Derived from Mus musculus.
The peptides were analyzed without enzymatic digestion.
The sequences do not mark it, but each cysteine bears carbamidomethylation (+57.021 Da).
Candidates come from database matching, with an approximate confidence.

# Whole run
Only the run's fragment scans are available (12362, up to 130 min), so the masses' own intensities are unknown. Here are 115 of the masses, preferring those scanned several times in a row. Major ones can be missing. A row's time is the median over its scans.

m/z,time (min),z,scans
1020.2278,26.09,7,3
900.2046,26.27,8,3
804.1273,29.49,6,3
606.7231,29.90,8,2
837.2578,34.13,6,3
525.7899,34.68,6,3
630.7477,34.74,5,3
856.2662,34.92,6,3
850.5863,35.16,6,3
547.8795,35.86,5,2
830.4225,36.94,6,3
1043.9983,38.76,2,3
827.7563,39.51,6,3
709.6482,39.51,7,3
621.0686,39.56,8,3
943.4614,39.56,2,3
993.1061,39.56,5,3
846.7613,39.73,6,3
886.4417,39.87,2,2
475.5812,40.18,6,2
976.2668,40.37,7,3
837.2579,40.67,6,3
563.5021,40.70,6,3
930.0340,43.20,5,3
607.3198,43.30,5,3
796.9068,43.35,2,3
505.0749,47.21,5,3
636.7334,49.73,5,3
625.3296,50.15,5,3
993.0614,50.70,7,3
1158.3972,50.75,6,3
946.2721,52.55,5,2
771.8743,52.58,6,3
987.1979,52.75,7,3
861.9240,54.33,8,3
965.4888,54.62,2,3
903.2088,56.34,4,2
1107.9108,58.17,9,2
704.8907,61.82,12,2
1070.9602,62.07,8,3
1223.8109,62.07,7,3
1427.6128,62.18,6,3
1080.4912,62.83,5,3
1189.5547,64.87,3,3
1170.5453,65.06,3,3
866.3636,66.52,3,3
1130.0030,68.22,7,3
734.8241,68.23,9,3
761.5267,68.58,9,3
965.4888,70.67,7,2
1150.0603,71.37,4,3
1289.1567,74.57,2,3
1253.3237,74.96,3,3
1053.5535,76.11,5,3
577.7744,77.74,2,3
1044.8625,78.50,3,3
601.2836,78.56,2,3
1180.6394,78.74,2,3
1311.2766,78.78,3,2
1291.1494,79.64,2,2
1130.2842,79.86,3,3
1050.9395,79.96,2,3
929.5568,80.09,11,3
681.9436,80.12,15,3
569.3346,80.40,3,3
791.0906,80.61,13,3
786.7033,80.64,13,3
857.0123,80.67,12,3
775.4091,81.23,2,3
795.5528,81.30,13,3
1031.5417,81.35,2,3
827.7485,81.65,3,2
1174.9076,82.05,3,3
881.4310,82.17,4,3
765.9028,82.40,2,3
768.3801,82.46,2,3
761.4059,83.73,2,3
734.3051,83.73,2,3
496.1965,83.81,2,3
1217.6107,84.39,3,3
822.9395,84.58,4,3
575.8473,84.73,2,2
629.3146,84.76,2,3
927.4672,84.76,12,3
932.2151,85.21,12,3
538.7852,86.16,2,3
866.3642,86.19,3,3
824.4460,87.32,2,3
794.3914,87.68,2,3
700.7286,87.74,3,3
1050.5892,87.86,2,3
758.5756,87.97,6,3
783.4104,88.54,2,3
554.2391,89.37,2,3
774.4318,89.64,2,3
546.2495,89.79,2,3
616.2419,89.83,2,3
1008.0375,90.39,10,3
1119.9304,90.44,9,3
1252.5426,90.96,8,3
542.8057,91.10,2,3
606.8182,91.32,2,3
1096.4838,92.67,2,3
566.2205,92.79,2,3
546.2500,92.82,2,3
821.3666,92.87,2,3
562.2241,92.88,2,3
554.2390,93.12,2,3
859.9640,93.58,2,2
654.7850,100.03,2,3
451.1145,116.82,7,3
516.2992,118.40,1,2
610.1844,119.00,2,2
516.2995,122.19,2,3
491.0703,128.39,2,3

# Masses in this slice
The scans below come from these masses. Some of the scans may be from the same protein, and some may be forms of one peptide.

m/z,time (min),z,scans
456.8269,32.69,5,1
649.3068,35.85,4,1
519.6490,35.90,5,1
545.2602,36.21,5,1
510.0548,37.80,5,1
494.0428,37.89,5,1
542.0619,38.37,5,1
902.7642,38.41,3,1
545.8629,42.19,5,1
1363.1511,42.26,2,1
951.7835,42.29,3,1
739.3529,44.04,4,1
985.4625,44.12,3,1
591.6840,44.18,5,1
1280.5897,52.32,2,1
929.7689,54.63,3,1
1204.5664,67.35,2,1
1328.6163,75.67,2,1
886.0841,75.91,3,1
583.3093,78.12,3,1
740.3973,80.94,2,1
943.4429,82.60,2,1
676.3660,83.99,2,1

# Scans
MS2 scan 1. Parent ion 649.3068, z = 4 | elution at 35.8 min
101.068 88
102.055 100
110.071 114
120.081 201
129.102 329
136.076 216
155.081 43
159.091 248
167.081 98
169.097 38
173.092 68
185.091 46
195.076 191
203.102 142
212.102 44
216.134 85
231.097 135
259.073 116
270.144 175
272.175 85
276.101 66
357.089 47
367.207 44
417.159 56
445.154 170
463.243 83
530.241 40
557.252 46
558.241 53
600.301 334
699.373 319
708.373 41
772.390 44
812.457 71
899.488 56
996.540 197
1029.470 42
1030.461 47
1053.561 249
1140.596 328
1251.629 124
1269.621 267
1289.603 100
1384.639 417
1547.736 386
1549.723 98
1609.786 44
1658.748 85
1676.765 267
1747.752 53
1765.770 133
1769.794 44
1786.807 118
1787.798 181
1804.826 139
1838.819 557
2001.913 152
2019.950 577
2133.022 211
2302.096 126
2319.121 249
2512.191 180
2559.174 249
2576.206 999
Proposed peptides:
* QM(+15.99)WISKQEYDESGPSIVHRKC, probability 0.99
Peaks accounted for: Imm-E 102.055 | Imm-H 110.071 | Imm-Y 136.076 | int(GP) 155.081 | Imm-W 159.091 | int(PS-H2O) 167.081 | int(PS) 185.091 | b2-CH4SO 212.102 | int(SK) 216.134 | b2-NH3 259.073 | b2 276.101 | b3-NH3 445.154 | y3 463.243 | b4-H2O 557.252 | b4-NH3 558.241 | y4 600.301 | y5 699.373 | b6-H2O 772.390 | y6 812.457 | y7 899.488 | y8 996.540 | b8-H2O 1029.470 | b8-NH3 1030.461 | y9 1053.561 | y10 1140.596 | y11-H2O 1251.629 | y11 1269.621 | y13 1547.736 | y14-H2O 1658.748 | y14 1676.765 | y15-H2O 1786.807 | y15-NH3 1787.798 | y15 1804.826 | y17 2019.950 | y18 2133.022 | y19-NH3 2302.096 | y19 2319.121

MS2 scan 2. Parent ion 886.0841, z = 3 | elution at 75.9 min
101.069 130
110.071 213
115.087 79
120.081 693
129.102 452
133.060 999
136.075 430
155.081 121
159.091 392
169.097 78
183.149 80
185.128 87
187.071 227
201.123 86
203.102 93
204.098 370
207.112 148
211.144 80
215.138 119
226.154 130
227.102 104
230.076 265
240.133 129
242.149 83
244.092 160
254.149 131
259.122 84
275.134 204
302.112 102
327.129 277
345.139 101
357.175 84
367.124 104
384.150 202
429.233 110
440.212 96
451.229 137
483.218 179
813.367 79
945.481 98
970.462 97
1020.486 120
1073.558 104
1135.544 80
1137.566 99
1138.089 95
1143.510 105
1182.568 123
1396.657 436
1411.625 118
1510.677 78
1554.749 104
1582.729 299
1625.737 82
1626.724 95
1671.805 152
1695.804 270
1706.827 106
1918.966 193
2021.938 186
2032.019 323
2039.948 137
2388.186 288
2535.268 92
Proposed peptides:
* DNPGVYTKVCNYVDWIQDTIAAN, probability 0.90
Peaks accounted for: Imm-Q 101.069 | y1 133.060 | Imm-Y 136.075 | Imm-W 159.091 | y2-NH3 187.071 | y2 204.098 | b2 230.076 | int(PGV) 254.149 | y3 275.134 | b3 327.129 | int(QDT) 345.139 | int(IQD) 357.175 | b4-NH3 367.124 | b4 384.150 | b5 483.218 | b14^2+ 813.367 | b12 1411.625 | b13 1510.677 | b14 1625.737

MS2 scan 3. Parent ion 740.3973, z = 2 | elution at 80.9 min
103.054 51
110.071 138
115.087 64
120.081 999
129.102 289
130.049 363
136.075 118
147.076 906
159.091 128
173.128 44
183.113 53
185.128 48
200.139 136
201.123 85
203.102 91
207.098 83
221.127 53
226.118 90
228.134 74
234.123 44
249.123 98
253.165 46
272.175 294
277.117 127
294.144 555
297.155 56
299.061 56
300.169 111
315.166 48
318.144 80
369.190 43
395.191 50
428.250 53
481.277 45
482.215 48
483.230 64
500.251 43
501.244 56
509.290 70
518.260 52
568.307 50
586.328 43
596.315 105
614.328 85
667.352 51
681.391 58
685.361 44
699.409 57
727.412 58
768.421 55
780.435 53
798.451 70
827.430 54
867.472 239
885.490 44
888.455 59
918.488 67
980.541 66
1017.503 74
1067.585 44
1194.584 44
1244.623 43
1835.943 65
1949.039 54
Proposed peptides:
* WIGGSILASLSTFQ, probability 0.99
Peaks accounted for: Imm-F 120.081 | y1-NH3 130.049 | y1 147.076 | Imm-W 159.091 | int(SI-CO) 173.128 | int(SI-H2O) 183.113 | int(LA) 185.128 | int(SI) 201.123 | int(TF-CO) 221.127 | int(IGG) 228.134 | int(TF) 249.123 | a2 272.175 | y2-NH3 277.117 | y2 294.144 | b2 300.169 | int(IGGS) 315.166 | y3 395.191 | b5-H2O 483.230 | b5 501.244 | b6-H2O 596.315 | b6 614.328 | b7 727.412 | b8-H2O 780.435 | b8 798.451 | b9-H2O 867.472 | b11-H2O 1067.585

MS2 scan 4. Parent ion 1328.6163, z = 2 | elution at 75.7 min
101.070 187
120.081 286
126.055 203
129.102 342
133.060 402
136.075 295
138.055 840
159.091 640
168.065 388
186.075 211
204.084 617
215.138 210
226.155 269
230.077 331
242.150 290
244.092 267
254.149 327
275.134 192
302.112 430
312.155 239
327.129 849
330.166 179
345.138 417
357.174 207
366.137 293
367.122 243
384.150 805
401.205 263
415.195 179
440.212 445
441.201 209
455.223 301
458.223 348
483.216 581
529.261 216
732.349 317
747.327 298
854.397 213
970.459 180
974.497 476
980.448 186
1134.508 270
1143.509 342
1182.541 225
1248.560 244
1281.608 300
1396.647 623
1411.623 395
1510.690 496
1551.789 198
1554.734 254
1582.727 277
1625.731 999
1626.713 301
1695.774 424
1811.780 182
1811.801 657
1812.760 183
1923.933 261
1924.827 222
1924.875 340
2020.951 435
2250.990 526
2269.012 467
The same neutral mass as scan 2, in a different charge state and at about the same time. Recurring here: scan 2's b3, b4, b5, b12, b13, b14, y1 and y3.
Proposed peptides:
* DNPGVYTKVCNYVDWIQDTIAAN, probability 0.99
Peaks accounted for: Imm-Q 101.070 | y1 133.060 | Imm-Y 136.075 | Imm-W 159.091 | int(TI) 215.138 | b2 230.077 | int(IQ) 242.150 | int(QD) 244.092 | int(PGV) 254.149 | y3 275.134 | int(DW) 302.112 | int(DTI-H2O) 312.155 | b3 327.129 | int(DTI) 330.166 | int(QDT) 345.138 | int(IQD) 357.174 | b4-H2O 366.137 | b4-NH3 367.122 | b4 384.150 | int(DWI) 415.195 | a5 455.223 | int(IQDT) 458.223 | b5 483.216 | y7 732.349 | b7 747.327 | b9 974.497 | b10 1134.508 | b20-H2O^2+ 1182.541 | b11 1248.560 | b12 1411.623 | b13 1510.690 | b14 1625.731 | b15 1811.801 | b16 1924.875 | b19-H2O 2250.990 | b19 2269.012

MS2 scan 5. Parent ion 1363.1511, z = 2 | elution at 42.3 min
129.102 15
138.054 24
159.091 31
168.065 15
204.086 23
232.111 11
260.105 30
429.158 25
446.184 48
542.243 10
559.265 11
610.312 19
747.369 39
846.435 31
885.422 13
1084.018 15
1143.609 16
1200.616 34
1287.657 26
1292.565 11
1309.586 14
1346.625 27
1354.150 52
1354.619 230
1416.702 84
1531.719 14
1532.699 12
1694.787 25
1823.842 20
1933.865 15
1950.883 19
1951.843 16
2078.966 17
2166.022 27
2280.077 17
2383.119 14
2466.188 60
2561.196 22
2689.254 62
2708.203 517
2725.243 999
Proposed peptides:
* QMWISKQEYDESGPSIVHRKCF, probability 0.99
Peaks accounted for: Imm-W 159.091 | a2 232.111 | b2 260.105 | b3-NH3 429.158 | b3 446.184 | b4-NH3 542.243 | b4 559.265 | y4 610.312 | y5 747.369 | y6 846.435 | b7-NH3 885.422 | y18^2+ 1084.018 | y9 1143.609 | y10 1200.616 | y11 1287.657 | b10-NH3 1292.565 | b10 1309.586 | prec-H2O^2+ 1354.150 | prec-NH3^2+ 1354.619 | y12 1416.702 | y13 1531.719 | y14 1694.787 | y15 1823.842 | y16-H2O 1933.865 | y19 2280.077 | b20-NH3 2383.119 | y20 2466.188

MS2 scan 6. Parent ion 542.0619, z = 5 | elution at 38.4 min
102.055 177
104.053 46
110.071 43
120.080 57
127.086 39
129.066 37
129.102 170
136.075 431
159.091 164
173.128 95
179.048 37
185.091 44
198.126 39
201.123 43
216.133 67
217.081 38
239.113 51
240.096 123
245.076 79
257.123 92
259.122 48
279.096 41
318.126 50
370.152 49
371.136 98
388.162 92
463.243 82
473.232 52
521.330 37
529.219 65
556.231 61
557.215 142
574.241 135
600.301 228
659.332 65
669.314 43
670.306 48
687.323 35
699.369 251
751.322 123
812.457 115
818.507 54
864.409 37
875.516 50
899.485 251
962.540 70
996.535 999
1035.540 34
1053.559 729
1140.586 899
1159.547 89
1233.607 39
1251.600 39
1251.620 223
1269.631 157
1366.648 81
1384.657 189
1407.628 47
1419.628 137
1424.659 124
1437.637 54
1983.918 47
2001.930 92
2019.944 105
Against scan 1, this peptide measures about 112.08 Da heavier. Recurring here: that scan's y5, y6, y7, y8, y9, y10, y11 and y17.
Proposed peptides:
* QQMWISKQEYDESGPSIVHRKC, probability 0.99
Peaks accounted for: Imm-E 102.055 | Imm-M 104.053 | Imm-H 110.071 | Imm-Y 136.075 | Imm-W 159.091 | int(IS-CO) 173.128 | y1 179.048 | int(PS) 185.091 | int(IS) 201.123 | int(SK) 216.133 | int(ES) 217.081 | b2-H2O 239.113 | b2-NH3 240.096 | int(DE) 245.076 | b2 257.123 | int(YD) 279.096 | int(MW) 318.126 | b3-H2O 370.152 | b3-NH3 371.136 | b3 388.162 | y3 463.243 | int(SKQE) 473.232 | int(VHRK) 521.330 | b4-H2O 556.231 | b4-NH3 557.215 | b4 574.241 | y4 600.301 | a5 659.332 | b5-H2O 669.314 | b5 687.323 | y5 699.369 | y6 812.457 | y7 899.485 | y8 996.535 | y9-H2O 1035.540 | y9 1053.559 | y10 1140.586 | b9 1159.547 | y11-H2O 1251.620 | y11 1269.631 | y12-H2O 1366.648 | y12 1384.657 | b11-H2O 1419.628 | b11 1437.637 | y17-H2O 2001.930 | y17 2019.944

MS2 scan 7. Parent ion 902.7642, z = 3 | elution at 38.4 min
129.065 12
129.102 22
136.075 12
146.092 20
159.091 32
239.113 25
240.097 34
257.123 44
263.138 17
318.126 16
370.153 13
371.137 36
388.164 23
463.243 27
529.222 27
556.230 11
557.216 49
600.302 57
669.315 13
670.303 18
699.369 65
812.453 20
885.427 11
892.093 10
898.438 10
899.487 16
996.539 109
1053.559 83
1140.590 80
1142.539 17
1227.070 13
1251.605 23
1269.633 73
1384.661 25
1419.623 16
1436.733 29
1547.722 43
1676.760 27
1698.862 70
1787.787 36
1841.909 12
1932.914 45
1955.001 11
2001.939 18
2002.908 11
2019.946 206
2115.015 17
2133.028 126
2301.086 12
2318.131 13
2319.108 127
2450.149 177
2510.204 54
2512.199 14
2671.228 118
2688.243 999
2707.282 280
The same neutral mass as scan 6, at another charge and at about the same time. Recurring here: that scan's y6, y7, y8, y9, y10, y11, y12 and y17.
Proposed peptides:
* QQMWISKQEYDESGPSIVHRKC, probability 0.99
Peaks accounted for: Imm-Y 136.075 | Imm-W 159.091 | b2-H2O 239.113 | b2-NH3 240.097 | b2 257.123 | int(MW) 318.126 | b3-H2O 370.153 | b3-NH3 371.137 | b3 388.164 | y3 463.243 | b4-H2O 556.230 | b4-NH3 557.216 | y4 600.302 | b5-H2O 669.315 | b5-NH3 670.303 | y5 699.369 | y6 812.453 | b7-NH3 885.427 | y7 899.487 | y8 996.539 | y9 1053.559 | y10 1140.590 | y11 1269.633 | y12 1384.661 | b11-H2O 1419.623 | y13 1547.722 | y14 1676.760 | y15-NH3 1787.787 | y16 1932.914 | y17-H2O 2001.939 | y17-NH3 2002.908 | y17 2019.946 | y18-H2O 2115.015 | y18 2133.028 | y19-H2O 2301.086 | y19 2319.108 | y20 2450.149 | b21-H2O 2510.204

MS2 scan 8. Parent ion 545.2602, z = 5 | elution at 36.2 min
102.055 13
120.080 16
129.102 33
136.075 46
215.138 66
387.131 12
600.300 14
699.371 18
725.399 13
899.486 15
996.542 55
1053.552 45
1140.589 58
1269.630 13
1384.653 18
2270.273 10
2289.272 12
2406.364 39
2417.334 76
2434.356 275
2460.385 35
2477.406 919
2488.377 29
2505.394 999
Compared with scan 6, this peptide measures about 15.99 Da heavier. Shared peaks include that scan's y4, y5, y7, y8, y9, y10, y11 and y12.
Proposed peptides:
* QQM(+15.99)WISKQEYDESGPSIVHRKC, probability 0.90
Peaks accounted for: Imm-E 102.055 | Imm-Y 136.075 | b3-NH3 387.131 | y4 600.300 | y5 699.371 | y7 899.486 | y8 996.542 | y9 1053.552 | y10 1140.589 | y11 1269.630 | y12 1384.653

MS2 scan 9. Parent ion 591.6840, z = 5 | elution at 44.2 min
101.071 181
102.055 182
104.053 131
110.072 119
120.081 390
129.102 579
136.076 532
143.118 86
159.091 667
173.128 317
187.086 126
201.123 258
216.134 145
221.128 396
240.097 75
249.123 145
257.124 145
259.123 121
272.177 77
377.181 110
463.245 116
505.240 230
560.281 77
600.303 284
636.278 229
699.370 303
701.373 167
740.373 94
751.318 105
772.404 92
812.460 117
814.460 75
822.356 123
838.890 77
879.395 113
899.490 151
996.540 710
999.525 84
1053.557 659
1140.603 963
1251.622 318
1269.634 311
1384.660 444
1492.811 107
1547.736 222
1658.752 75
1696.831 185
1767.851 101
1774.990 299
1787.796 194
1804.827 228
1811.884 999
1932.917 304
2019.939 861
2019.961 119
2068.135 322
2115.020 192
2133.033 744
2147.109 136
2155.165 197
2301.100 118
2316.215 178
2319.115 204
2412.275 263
Compared with scan 6, the neutral mass is about 248.11 Da heavier. Recurring here: scan 6's y6, y7, y8, y9, y10, y11, y12 and y17. Shifted by that mass: scan 6's b2 to 505.240 (b4 here), b3 to 636.278 (b5 here), b4 to 822.356 (b6 here).
Proposed peptides:
* TFQQMWISKQEYDESGPSIVHRKC, probability 0.99
Peaks accounted for: Imm-Q 101.071 | Imm-E 102.055 | Imm-M 104.053 | Imm-H 110.072 | Imm-F 120.081 | Imm-Y 136.076 | Imm-W 159.091 | int(IS-CO) 173.128 | int(IS) 201.123 | int(SK) 216.134 | a2 221.128 | b2 249.123 | int(QQ) 257.124 | b3 377.181 | y3 463.245 | b4 505.240 | y4 600.303 | b5 636.278 | y5 699.370 | y6 812.460 | b6 822.356 | y14^2+ 838.890 | y7 899.490 | y8 996.540 | y9 1053.557 | y10 1140.603 | y11-H2O 1251.622 | y11 1269.634 | y12 1384.660 | y13 1547.736 | y14-H2O 1658.752 | y15-NH3 1787.796 | y15 1804.827 | y16 1932.917 | y17 2019.961 | y18-H2O 2115.020 | y18 2133.033 | y19-H2O 2301.100 | y19 2319.115

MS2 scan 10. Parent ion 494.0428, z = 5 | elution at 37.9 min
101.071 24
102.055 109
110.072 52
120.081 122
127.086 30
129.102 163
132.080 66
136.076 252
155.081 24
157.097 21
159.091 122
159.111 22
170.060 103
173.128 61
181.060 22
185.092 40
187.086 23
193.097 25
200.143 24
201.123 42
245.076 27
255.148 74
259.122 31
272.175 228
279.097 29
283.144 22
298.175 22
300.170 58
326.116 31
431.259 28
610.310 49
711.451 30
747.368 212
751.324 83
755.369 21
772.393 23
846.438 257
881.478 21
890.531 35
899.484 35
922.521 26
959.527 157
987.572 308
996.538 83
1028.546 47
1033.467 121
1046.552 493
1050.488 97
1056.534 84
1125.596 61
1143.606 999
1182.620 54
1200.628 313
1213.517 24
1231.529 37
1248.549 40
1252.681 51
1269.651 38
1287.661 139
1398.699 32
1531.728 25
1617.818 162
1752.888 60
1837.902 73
Relative to scan 5, the neutral mass is about 259.11 Da lighter. Recurring here: scan 5's y4, y5, y6, y9, y10, y11 and y13. Moved by the same mass: that scan's b10 to 1050.488 (b8 here).
Proposed peptides:
* WISKQEYDESGPSIVHRKCF, probability 0.99
Peaks accounted for: Imm-Q 101.071 | Imm-E 102.055 | Imm-H 110.072 | Imm-F 120.081 | int(GP-CO) 127.086 | Imm-Y 136.076 | int(GP) 155.081 | int(PS-CO) 157.097 | Imm-W 159.091 | int(IS-CO) 173.128 | int(PS) 185.092 | int(IS) 201.123 | int(DE) 245.076 | a2 272.175 | int(YD) 279.097 | int(PSI) 298.175 | b2 300.170 | y2 326.116 | y4 610.310 | y5 747.368 | b6-NH3 755.369 | b6 772.393 | y6 846.438 | y7 959.527 | y8-H2O 1028.546 | b8-NH3 1033.467 | y8 1046.552 | b8 1050.488 | y9-H2O 1125.596 | y9 1143.606 | y10-H2O 1182.620 | y10 1200.628 | b10-H2O 1248.549 | y11-H2O 1269.651 | y11 1287.661 | y12-H2O 1398.699 | y13 1531.728

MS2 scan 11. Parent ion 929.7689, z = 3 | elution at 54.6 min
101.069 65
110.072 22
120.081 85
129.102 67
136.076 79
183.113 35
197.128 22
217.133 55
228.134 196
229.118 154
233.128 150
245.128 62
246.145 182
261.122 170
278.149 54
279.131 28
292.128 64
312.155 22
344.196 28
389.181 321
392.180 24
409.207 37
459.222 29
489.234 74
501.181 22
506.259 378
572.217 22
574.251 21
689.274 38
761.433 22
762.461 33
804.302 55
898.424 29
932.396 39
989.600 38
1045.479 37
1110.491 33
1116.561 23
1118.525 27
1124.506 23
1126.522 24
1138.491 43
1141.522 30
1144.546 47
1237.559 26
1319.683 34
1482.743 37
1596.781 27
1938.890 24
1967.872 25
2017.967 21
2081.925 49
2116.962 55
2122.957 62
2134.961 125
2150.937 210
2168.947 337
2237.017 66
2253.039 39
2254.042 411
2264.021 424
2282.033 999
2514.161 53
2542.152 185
Proposed peptides:
* FPVDDDDKIVGGYTCRENSIPYQV, probability 0.99
Peaks accounted for: Imm-F 120.081 | Imm-Y 136.076 | int(PV) 197.128 | a2 217.133 | y2-H2O 228.134 | y2-NH3 229.118 | int(PY-CO) 233.128 | b2 245.128 | y2 246.145 | int(PY) 261.122 | int(YQ) 292.128 | int(PVD) 312.155 | b3 344.196 | int(PYQ) 389.181 | y3-NH3 392.180 | y3 409.207 | b4 459.222 | y4-NH3 489.234 | y4 506.259 | b5 574.251 | b6 689.274 | b7 804.302 | b8 932.396 | b9 1045.479 | a10 1116.561 | b20^2+ 1141.522 | b10 1144.546 | b17 1967.872 | b18 2081.925 | b19-H2O 2150.937 | b19 2168.947 | a20 2254.042 | b20-H2O 2264.021 | b20 2282.033 | a22 2514.161 | b22 2542.152

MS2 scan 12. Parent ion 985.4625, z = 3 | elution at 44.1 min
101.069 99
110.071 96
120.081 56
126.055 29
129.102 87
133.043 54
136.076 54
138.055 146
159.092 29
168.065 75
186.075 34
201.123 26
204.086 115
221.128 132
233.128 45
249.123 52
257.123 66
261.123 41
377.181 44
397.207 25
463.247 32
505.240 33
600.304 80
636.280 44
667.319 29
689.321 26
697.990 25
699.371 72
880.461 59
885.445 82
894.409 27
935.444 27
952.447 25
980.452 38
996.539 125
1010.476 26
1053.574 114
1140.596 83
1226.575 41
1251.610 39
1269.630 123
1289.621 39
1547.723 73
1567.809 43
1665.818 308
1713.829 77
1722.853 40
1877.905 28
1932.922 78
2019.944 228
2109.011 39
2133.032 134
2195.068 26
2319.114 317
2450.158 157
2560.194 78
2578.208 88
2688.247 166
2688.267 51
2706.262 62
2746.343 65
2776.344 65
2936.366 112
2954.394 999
The same neutral mass as scan 9, in a different charge state and at about the same time. Recurring here: that scan's y8, y10, y11, y13, y16, y17, y18 and y19.
Proposed peptides:
* TFQQMWISKQEYDESGPSIVHRKC, probability 0.90
Peaks accounted for: Imm-Q 101.069 | Imm-H 110.071 | Imm-F 120.081 | Imm-C(cam) 133.043 | Imm-Y 136.076 | Imm-W 159.092 | int(IS) 201.123 | a2 221.128 | b2 249.123 | int(QQ) 257.123 | b3 377.181 | y3 463.247 | b4 505.240 | y4 600.304 | b5 636.280 | y5 699.371 | y15-NH3^2+ 894.409 | b7 935.444 | y8 996.539 | y17^2+ 1010.476 | y10 1140.596 | y11 1269.630 | y21^2+ 1289.621 | y13 1547.723 | y16 1932.922 | y17 2019.944 | y18 2133.032 | y19 2319.114 | y20 2450.158 | y21-H2O 2560.194 | y21 2578.208 | y22-H2O 2688.267 | y22 2706.262 | b23 2776.344 | prec 2954.394

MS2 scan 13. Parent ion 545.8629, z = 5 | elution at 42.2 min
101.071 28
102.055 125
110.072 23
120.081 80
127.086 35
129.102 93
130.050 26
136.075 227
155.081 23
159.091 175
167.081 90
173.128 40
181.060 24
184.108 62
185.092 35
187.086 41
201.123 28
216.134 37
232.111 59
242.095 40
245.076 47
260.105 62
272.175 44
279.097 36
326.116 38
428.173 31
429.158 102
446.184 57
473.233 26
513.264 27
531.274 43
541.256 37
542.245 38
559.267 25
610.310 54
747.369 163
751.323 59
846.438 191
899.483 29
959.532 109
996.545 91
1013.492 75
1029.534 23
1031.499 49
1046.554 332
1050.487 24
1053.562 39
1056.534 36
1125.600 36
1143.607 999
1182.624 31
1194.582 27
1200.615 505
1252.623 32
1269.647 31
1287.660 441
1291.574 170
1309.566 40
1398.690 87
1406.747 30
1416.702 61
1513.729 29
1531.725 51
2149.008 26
The same neutral mass as scan 5, at another charge and at about the same time. The peaks in common include that scan's b4, y4, y5, y6, y9, y11, y12 and y13.
Proposed peptides:
* QMWISKQEYDESGPSIVHRKCF, probability 0.99
Peaks accounted for: a1 101.071 | Imm-E 102.055 | Imm-H 110.072 | Imm-F 120.081 | int(GP-CO) 127.086 | Imm-Y 136.075 | int(GP) 155.081 | Imm-W 159.091 | int(PS-H2O) 167.081 | int(IS-CO) 173.128 | int(PS) 185.092 | int(IS) 201.123 | int(SK) 216.134 | a2 232.111 | b2-H2O 242.095 | int(DE) 245.076 | b2 260.105 | int(YD) 279.097 | y2 326.116 | b3-H2O 428.173 | b3-NH3 429.158 | b3 446.184 | int(SKQE) 473.233 | a4 531.274 | b4-H2O 541.256 | b4-NH3 542.245 | b4 559.267 | y4 610.310 | y5 747.369 | y6 846.438 | b8-H2O 1013.492 | y8-NH3 1029.534 | b8 1031.499 | y8 1046.554 | y9-H2O 1125.600 | y9 1143.607 | y10-H2O 1182.624 | y11-H2O 1269.647 | y11 1287.660 | b10-H2O 1291.574 | y12-H2O 1398.690 | y12 1416.702 | y13-H2O 1513.729 | y13 1531.725 | y18-H2O 2149.008

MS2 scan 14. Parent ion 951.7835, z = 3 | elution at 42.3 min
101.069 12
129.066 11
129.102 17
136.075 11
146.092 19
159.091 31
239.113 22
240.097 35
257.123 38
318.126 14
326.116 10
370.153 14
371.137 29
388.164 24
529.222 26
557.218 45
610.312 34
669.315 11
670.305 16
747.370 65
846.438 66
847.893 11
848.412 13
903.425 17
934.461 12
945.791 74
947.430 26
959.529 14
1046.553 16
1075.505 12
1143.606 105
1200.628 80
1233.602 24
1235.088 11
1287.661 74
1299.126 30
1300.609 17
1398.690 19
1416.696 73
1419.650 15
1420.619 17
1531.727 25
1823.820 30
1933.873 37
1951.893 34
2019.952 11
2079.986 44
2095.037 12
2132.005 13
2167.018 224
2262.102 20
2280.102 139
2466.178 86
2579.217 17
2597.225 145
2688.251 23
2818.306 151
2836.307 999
Against scan 5, this peptide measures about 128.04 Da heavier. The peaks in common include scan 5's y9, y10, y11, y12, y13, y15, y19 and y20.
Proposed peptides:
* QQMWISKQEYDESGPSIVHRKCF, probability 0.99
Peaks accounted for: a1 101.069 | Imm-Y 136.075 | Imm-W 159.091 | b2-H2O 239.113 | b2-NH3 240.097 | b2 257.123 | int(MW) 318.126 | y2 326.116 | b3-H2O 370.153 | b3-NH3 371.137 | b3 388.164 | b4-NH3 557.218 | y4 610.312 | b5-H2O 669.315 | b5-NH3 670.305 | y5 747.370 | y6 846.438 | y14^2+ 847.893 | y7 959.529 | y8 1046.553 | y18-NH3^2+ 1075.505 | y9 1143.606 | y10 1200.628 | y20^2+ 1233.602 | y11 1287.661 | y12-H2O 1398.690 | y12 1416.696 | b11-NH3 1420.619 | y13 1531.727 | y15 1823.820 | y16-H2O 1933.873 | y16 1951.893 | y17 2079.986 | y18 2167.018 | y19-H2O 2262.102 | y19 2280.102 | y20 2466.178 | y21-H2O 2579.217 | y21 2597.225 | b22 2688.251

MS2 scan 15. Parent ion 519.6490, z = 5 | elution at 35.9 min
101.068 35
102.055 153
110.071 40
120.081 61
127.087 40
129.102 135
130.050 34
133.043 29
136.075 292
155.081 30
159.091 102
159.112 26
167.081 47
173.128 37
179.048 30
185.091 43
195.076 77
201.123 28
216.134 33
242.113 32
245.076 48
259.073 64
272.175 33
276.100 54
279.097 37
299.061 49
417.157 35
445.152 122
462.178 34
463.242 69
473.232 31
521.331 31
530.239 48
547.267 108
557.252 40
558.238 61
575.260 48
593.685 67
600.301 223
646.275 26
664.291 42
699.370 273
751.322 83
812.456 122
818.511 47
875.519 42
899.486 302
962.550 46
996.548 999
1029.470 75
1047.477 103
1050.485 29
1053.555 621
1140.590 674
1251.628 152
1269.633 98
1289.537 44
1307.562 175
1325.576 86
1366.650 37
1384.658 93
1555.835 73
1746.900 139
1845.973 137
The same neutral mass as scan 1, in a different charge state and at about the same time. Shared peaks include scan 1's y3, y4, y5, y6, y7, y9, y10 and y11.
Proposed peptides:
* QM(+15.99)WISKQEYDESGPSIVHRKC, probability 0.99
Peaks accounted for: Imm-E 102.055 | Imm-H 110.071 | int(GP-CO) 127.087 | Imm-C(cam) 133.043 | Imm-Y 136.075 | int(GP) 155.081 | Imm-W 159.091 | int(PS-H2O) 167.081 | int(IS-CO) 173.128 | y1 179.048 | int(PS) 185.091 | int(IS) 201.123 | int(SK) 216.134 | int(SGP) 242.113 | int(DE) 245.076 | b2-NH3 259.073 | b2 276.100 | int(YD) 279.097 | b3-NH3 445.152 | b3 462.178 | y3 463.242 | int(SKQE) 473.232 | int(VHRK) 521.331 | a4 547.267 | b4-H2O 557.252 | b4-NH3 558.238 | b4 575.260 | y4 600.301 | y5 699.370 | y6 812.456 | y7 899.486 | b8-H2O 1029.470 | y9 1053.555 | y10 1140.590 | y11-H2O 1251.628 | y11 1269.633 | b10-H2O 1307.562 | b10 1325.576 | y12-H2O 1366.650 | y12 1384.658

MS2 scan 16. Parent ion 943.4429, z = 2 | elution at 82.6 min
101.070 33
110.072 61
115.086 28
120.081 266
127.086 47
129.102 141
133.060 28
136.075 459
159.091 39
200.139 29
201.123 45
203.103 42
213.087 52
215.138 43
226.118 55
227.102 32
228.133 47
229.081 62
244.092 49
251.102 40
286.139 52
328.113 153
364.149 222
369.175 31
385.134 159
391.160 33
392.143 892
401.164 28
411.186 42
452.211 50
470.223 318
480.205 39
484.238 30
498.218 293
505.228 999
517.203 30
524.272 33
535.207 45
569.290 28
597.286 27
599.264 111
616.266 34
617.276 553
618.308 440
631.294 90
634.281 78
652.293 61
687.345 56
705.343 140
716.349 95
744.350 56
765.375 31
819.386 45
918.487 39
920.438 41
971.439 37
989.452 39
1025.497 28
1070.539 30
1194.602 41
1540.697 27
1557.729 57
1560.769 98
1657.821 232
Proposed peptides:
* (+42.01)-ADYLISGGTSYVPDDGLT, probability 0.99
Peaks accounted for: Imm-Y 136.075 | int(IS) 201.123 | int(PD) 213.087 | y2-H2O 215.138 | b2 229.081 | int(SY) 251.102 | int(DGL) 286.139 | int(PDD) 328.113 | a3 364.149 | int(PDDG) 385.134 | b3 392.143 | int(DDGL) 401.164 | int(PDDGL) 498.218 | b4 505.228 | y6-H2O 599.264 | y6 617.276 | b5 618.308 | b6 705.343 | y7 716.349 | b7-H2O 744.350 | b8 819.386 | b9 920.438 | b10-H2O 989.452

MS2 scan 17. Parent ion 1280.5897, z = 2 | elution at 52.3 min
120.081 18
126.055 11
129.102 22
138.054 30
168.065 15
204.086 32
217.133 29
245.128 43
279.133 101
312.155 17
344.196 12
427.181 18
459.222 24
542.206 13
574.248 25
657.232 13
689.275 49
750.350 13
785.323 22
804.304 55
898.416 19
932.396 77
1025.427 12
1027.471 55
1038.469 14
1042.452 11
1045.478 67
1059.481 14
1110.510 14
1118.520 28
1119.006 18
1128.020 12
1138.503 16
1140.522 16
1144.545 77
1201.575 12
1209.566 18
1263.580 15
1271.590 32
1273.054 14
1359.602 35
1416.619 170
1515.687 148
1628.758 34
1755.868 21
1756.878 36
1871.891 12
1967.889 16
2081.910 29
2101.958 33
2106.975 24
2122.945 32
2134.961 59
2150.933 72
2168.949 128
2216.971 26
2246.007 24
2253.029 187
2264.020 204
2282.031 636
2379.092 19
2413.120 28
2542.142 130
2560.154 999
Relative to scan 11, this peptide measures about 227.12 Da lighter. Shared peaks include that scan's b7, b8, b9, b10, b17, b18, b19 and b20. Shifted by that mass: scan 11's y4 to 279.133 (y2 here).
Proposed peptides:
* FPVDDDDKIVGGYTCRENSIPY, probability 0.99
Peaks accounted for: Imm-F 120.081 | a2 217.133 | b2 245.128 | y2 279.133 | int(PVD) 312.155 | b3 344.196 | int(PVDD) 427.181 | b4 459.222 | int(PVDDD) 542.206 | b5 574.248 | int(PVDDDD) 657.232 | b6 689.275 | b7 804.304 | b8 932.396 | b9-H2O 1027.471 | y8 1038.469 | b9 1045.478 | b10 1144.545 | b11 1201.575 | prec-H2O^2+ 1271.590 | y11 1359.602 | y12 1416.619 | y13 1515.687 | y14 1628.758 | y15 1756.878 | y16 1871.891 | b17 1967.889 | b18 2081.910 | y18 2101.958 | b19-H2O 2150.933 | b19 2168.949 | y19 2216.971 | b20-H2O 2264.020 | b20 2282.031 | b21 2379.092 | prec 2560.154

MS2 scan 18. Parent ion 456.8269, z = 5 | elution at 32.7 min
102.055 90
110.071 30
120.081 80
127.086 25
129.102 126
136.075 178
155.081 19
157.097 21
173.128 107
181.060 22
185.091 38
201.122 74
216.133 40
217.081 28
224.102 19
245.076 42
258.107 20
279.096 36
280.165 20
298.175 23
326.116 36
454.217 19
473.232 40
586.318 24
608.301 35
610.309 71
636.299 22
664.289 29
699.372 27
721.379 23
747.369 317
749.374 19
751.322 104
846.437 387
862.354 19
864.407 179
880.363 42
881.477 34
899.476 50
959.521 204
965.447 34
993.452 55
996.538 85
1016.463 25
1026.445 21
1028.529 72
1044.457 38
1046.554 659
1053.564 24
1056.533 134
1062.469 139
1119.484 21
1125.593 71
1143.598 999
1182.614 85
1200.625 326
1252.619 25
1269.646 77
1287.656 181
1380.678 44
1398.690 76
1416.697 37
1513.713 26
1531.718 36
Compared with scan 10, the neutral mass is about 186.08 Da lighter. The peaks in common include that scan's y5, y6, y7, y8, y9, y10, y11 and y13. Shifted by that mass: scan 10's b6 to 586.318 (b5 here), b8 to 864.407 (b7 here).
Proposed peptides:
* ISKQEYDESGPSIVHRKCF, probability 0.99
Peaks accounted for: Imm-E 102.055 | Imm-H 110.071 | Imm-F 120.081 | int(GP-CO) 127.086 | Imm-Y 136.075 | int(GP) 155.081 | int(PS-CO) 157.097 | a2 173.128 | int(PS) 185.091 | b2 201.122 | int(SK) 216.133 | int(ES) 217.081 | int(DE) 245.076 | int(QE) 258.107 | int(YD) 279.096 | int(PSI-H2O) 280.165 | int(PSI) 298.175 | y2 326.116 | int(SKQE) 473.232 | b5 586.318 | y4 610.309 | y5 747.369 | b6 749.374 | y6 846.437 | b7 864.407 | y7 959.521 | a8 965.447 | b8 993.452 | y8 1046.554 | b9-H2O 1062.469 | b10-H2O 1119.484 | y9-H2O 1125.593 | y9 1143.598 | y10-H2O 1182.614 | y10 1200.625 | y11-H2O 1269.646 | y11 1287.656 | y12-H2O 1398.690 | y12 1416.697 | y13-H2O 1513.713 | y13 1531.718

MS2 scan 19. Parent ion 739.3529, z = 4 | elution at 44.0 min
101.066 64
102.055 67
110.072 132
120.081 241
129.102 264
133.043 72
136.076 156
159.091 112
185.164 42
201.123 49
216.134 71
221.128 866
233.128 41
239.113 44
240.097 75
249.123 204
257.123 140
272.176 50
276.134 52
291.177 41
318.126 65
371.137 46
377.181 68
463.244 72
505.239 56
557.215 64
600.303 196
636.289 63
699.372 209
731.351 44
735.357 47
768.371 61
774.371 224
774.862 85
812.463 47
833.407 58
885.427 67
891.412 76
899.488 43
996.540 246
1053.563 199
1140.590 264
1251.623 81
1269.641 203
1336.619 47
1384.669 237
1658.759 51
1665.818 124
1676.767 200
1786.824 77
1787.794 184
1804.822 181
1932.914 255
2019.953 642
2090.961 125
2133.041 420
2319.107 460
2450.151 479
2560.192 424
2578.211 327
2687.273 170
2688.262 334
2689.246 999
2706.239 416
The same neutral mass as scan 9, at another charge and at about the same time. Shared peaks include scan 9's y10, y11, y12, y15, y16, y17, y18 and y19.
Proposed peptides:
* TFQQMWISKQEYDESGPSIVHRKC, probability 0.99
Peaks accounted for: Imm-E 102.055 | Imm-H 110.072 | Imm-F 120.081 | Imm-C(cam) 133.043 | Imm-Y 136.076 | Imm-W 159.091 | int(IS) 201.123 | int(SK) 216.134 | a2 221.128 | b2 249.123 | int(QQ) 257.123 | int(FQ) 276.134 | int(MW) 318.126 | b3 377.181 | y3 463.244 | b4 505.239 | y4 600.303 | b5 636.289 | y5 699.372 | y13^2+ 774.371 | y6 812.463 | y7 899.488 | y8 996.540 | y9 1053.563 | y10 1140.590 | y11-H2O 1251.623 | y11 1269.641 | y12 1384.669 | y14-H2O 1658.759 | y14 1676.767 | y15-H2O 1786.824 | y15-NH3 1787.794 | y15 1804.822 | y16 1932.914 | y17 2019.953 | y18 2133.041 | y19 2319.107 | y20 2450.151 | y21-H2O 2560.192 | y21 2578.211 | y22-H2O 2688.262 | y22-NH3 2689.246

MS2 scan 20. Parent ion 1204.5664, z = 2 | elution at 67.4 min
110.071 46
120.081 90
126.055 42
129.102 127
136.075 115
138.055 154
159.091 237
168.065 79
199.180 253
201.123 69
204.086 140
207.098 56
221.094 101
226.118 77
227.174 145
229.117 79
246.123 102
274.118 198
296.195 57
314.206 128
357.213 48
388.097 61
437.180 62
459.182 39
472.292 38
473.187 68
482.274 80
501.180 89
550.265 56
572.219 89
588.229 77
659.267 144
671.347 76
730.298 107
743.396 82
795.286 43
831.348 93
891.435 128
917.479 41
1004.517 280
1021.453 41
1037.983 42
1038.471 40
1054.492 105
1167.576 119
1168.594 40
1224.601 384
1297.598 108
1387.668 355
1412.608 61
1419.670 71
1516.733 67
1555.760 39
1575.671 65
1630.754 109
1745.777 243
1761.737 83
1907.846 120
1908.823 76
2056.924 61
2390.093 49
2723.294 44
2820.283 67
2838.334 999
Proposed peptides:
* LISWYDNEYGYSNRVVDLMA, probability 0.99
Peaks accounted for: Imm-Y 136.075 | Imm-W 159.091 | a2 199.180 | y2 221.094 | b2 227.174 | b3-H2O 296.195 | b3 314.206 | int(SWY) 437.180 | b4-H2O 482.274 | int(ISWY) 550.265 | y8 917.479 | y9 1004.517 | b8 1021.453 | b17^2+ 1037.983 | y10 1167.576 | y11 1224.601 | y12 1387.668 | y13 1516.733 | y14 1630.754 | y15 1745.777 | y16 1908.823 | b17-H2O 2056.924

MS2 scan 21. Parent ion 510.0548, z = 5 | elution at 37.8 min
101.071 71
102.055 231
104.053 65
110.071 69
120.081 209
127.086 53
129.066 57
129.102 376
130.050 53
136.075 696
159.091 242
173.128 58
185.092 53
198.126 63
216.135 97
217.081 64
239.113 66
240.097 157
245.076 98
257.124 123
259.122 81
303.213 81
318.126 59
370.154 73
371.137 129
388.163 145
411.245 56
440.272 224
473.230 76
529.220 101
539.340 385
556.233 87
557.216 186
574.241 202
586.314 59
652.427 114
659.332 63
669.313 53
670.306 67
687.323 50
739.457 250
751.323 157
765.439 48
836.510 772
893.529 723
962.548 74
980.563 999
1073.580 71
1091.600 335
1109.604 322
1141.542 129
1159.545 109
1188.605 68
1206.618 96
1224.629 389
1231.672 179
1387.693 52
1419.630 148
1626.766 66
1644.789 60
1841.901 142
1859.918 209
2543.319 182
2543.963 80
Against scan 7, the neutral mass is about 160.03 Da lighter. The peaks in common include that scan's b2 and b3. Moved by the same mass: that scan's y3 to 303.213 (y2 here), y4 to 440.272 (y3 here), y5 to 539.340 (y4 here), y6 to 652.427 (y5 here), y7 to 739.457 (y6 here).
Proposed peptides:
* QQMWISKQEYDESGPSIVHRK, probability 0.99
Peaks accounted for: a1 101.071 | Imm-E 102.055 | Imm-M 104.053 | Imm-H 110.071 | y1-H2O 129.102 | Imm-Y 136.075 | Imm-W 159.091 | int(PS) 185.092 | int(SK) 216.135 | int(ES) 217.081 | b2-H2O 239.113 | b2-NH3 240.097 | int(DE) 245.076 | b2 257.124 | y2 303.213 | int(MW) 318.126 | b3-H2O 370.154 | b3-NH3 371.137 | b3 388.163 | y3 440.272 | int(SKQE) 473.230 | y4 539.340 | b4-H2O 556.233 | b4-NH3 557.216 | b4 574.241 | y5 652.427 | a5 659.332 | b5-H2O 669.313 | b5-NH3 670.306 | b5 687.323 | y6 739.457 | y7 836.510 | y8 893.529 | y9-H2O 962.548 | y9 980.563 | y10-H2O 1091.600 | y10 1109.604 | b9-H2O 1141.542 | b9 1159.545 | y11-H2O 1206.618 | y11 1224.629 | y12 1387.693 | b11-H2O 1419.630 | y14-H2O 1626.766 | y14 1644.789 | y16-H2O 1841.901 | y16 1859.918

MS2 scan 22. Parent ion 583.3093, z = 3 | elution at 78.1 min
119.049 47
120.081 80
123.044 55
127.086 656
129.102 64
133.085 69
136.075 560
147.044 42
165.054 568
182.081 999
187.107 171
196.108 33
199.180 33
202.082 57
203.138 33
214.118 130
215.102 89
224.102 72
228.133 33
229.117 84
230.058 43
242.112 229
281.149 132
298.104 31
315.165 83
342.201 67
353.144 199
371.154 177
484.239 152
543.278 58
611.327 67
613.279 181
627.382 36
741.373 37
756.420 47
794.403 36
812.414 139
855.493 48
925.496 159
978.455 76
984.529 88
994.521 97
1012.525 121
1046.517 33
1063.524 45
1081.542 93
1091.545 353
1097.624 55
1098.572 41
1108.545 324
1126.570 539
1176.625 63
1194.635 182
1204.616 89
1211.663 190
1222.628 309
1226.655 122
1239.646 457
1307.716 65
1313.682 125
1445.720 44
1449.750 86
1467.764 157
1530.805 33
Proposed peptides:
* LANGGLHYVTLDGRVY, probability 0.40
* something else, probability 0.60
Peaks accounted for: Imm-Y 136.075 | y1 182.081 | int(GGL) 228.133 | y2 281.149 | y9^2+ 543.278 | b9 925.496 | y10-H2O 1204.616 | y10 1222.628 | y13 1449.750 | b14 1467.764

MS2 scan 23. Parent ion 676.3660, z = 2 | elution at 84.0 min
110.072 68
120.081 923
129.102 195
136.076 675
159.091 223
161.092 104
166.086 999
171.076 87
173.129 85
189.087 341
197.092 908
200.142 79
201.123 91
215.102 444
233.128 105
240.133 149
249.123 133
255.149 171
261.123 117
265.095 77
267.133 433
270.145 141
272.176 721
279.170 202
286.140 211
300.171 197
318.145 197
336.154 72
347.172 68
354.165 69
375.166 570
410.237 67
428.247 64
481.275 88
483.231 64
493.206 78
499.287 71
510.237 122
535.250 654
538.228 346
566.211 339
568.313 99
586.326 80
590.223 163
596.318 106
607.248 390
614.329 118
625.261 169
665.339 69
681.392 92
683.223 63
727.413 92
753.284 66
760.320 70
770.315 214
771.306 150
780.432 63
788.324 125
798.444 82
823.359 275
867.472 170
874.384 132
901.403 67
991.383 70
Compared with scan 3, the neutral mass is about 128.06 Da lighter. Shared peaks include scan 3's b2, b6, b7 and b8. Moved by the same mass: scan 3's y2 to 166.086 (y1 here), y3 to 267.133 (y2 here).
Proposed peptides:
* WIGGSILASLSTF, probability 0.99
Peaks accounted for: Imm-F 120.081 | Imm-W 159.091 | y1 166.086 | y2-H2O 249.123 | y2 267.133 | a2 272.176 | b2 300.171 | y3-H2O 336.154 | y3 354.165 | b5-H2O 483.231 | b6-H2O 596.318 | b6 614.329 | b7 727.413 | b8-H2O 780.432 | b8 798.444 | b9-H2O 867.472

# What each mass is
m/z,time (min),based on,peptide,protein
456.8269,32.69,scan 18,ISKQEYDESGPSIVHRKCF,Actb (or a close relative)
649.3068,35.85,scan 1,QM(+15.99)WISKQEYDESGPSIVHRKC,Actb (or a close relative)
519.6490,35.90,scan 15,QM(+15.99)WISKQEYDESGPSIVHRKC,Actb (or a close relative)
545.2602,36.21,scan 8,QQM(+15.99)WISKQEYDESGPSIVHRKC,Actb (or a close relative)
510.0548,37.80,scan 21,QQMWISKQEYDESGPSIVHRK,Actb (or a close relative)
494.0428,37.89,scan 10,WISKQEYDESGPSIVHRKCF,Actb (or a close relative)
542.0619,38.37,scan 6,QQMWISKQEYDESGPSIVHRKC,Actb (or a close relative)
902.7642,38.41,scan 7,QQMWISKQEYDESGPSIVHRKC,Actb (or a close relative)
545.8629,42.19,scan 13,QMWISKQEYDESGPSIVHRKCF,Actb (or a close relative)
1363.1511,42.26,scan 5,QMWISKQEYDESGPSIVHRKCF,Actb (or a close relative)
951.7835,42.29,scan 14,QQMWISKQEYDESGPSIVHRKCF,Actb (or a close relative)
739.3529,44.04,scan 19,TFQQMWISKQEYDESGPSIVHRKC,Actb (or a close relative)
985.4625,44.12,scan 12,TFQQMWISKQEYDESGPSIVHRKC,Actb (or a close relative)
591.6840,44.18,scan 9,TFQQMWISKQEYDESGPSIVHRKC,Actb (or a close relative)
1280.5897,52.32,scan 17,FPVDDDDKIVGGYTCRENSIPY,Try5
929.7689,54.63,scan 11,FPVDDDDKIVGGYTCRENSIPYQV,Try5
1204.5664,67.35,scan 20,LISWYDNEYGYSNRVVDLMA,Gapdh
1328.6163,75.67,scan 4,DNPGVYTKVCNYVDWIQDTIAAN,Try5
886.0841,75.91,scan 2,DNPGVYTKVCNYVDWIQDTIAAN,Try5
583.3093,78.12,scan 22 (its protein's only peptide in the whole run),LANGGLHYVTLDGRVY (only a guess),"Fcgbp, if the peptide is right (rests on one peptide)"
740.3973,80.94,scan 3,WIGGSILASLSTFQ,Actb (or a close relative)
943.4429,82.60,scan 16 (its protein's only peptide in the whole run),(+42.01)-ADYLISGGTSYVPDDGLT,Impdh2 (rests on one peptide)
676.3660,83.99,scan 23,WIGGSILASLSTF,Actb (or a close relative)

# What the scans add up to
- Scans 1, 3, 5, 6, 7, 8, 9, 10, 12, 13, 14, 15, 18, 19, 21 and 23: 10 peptides of Actin, cytoplasmic 1 (Actb, P60710). These scans cover residues 340-375 of its 375 residues. Each could also come from a close relative.
- Scans 2, 4, 11 and 17: 3 peptides of Trypsin-5 (Try5, Q9QUK9). These scans cover residues 16-39 and 224-246 of its 246 residues.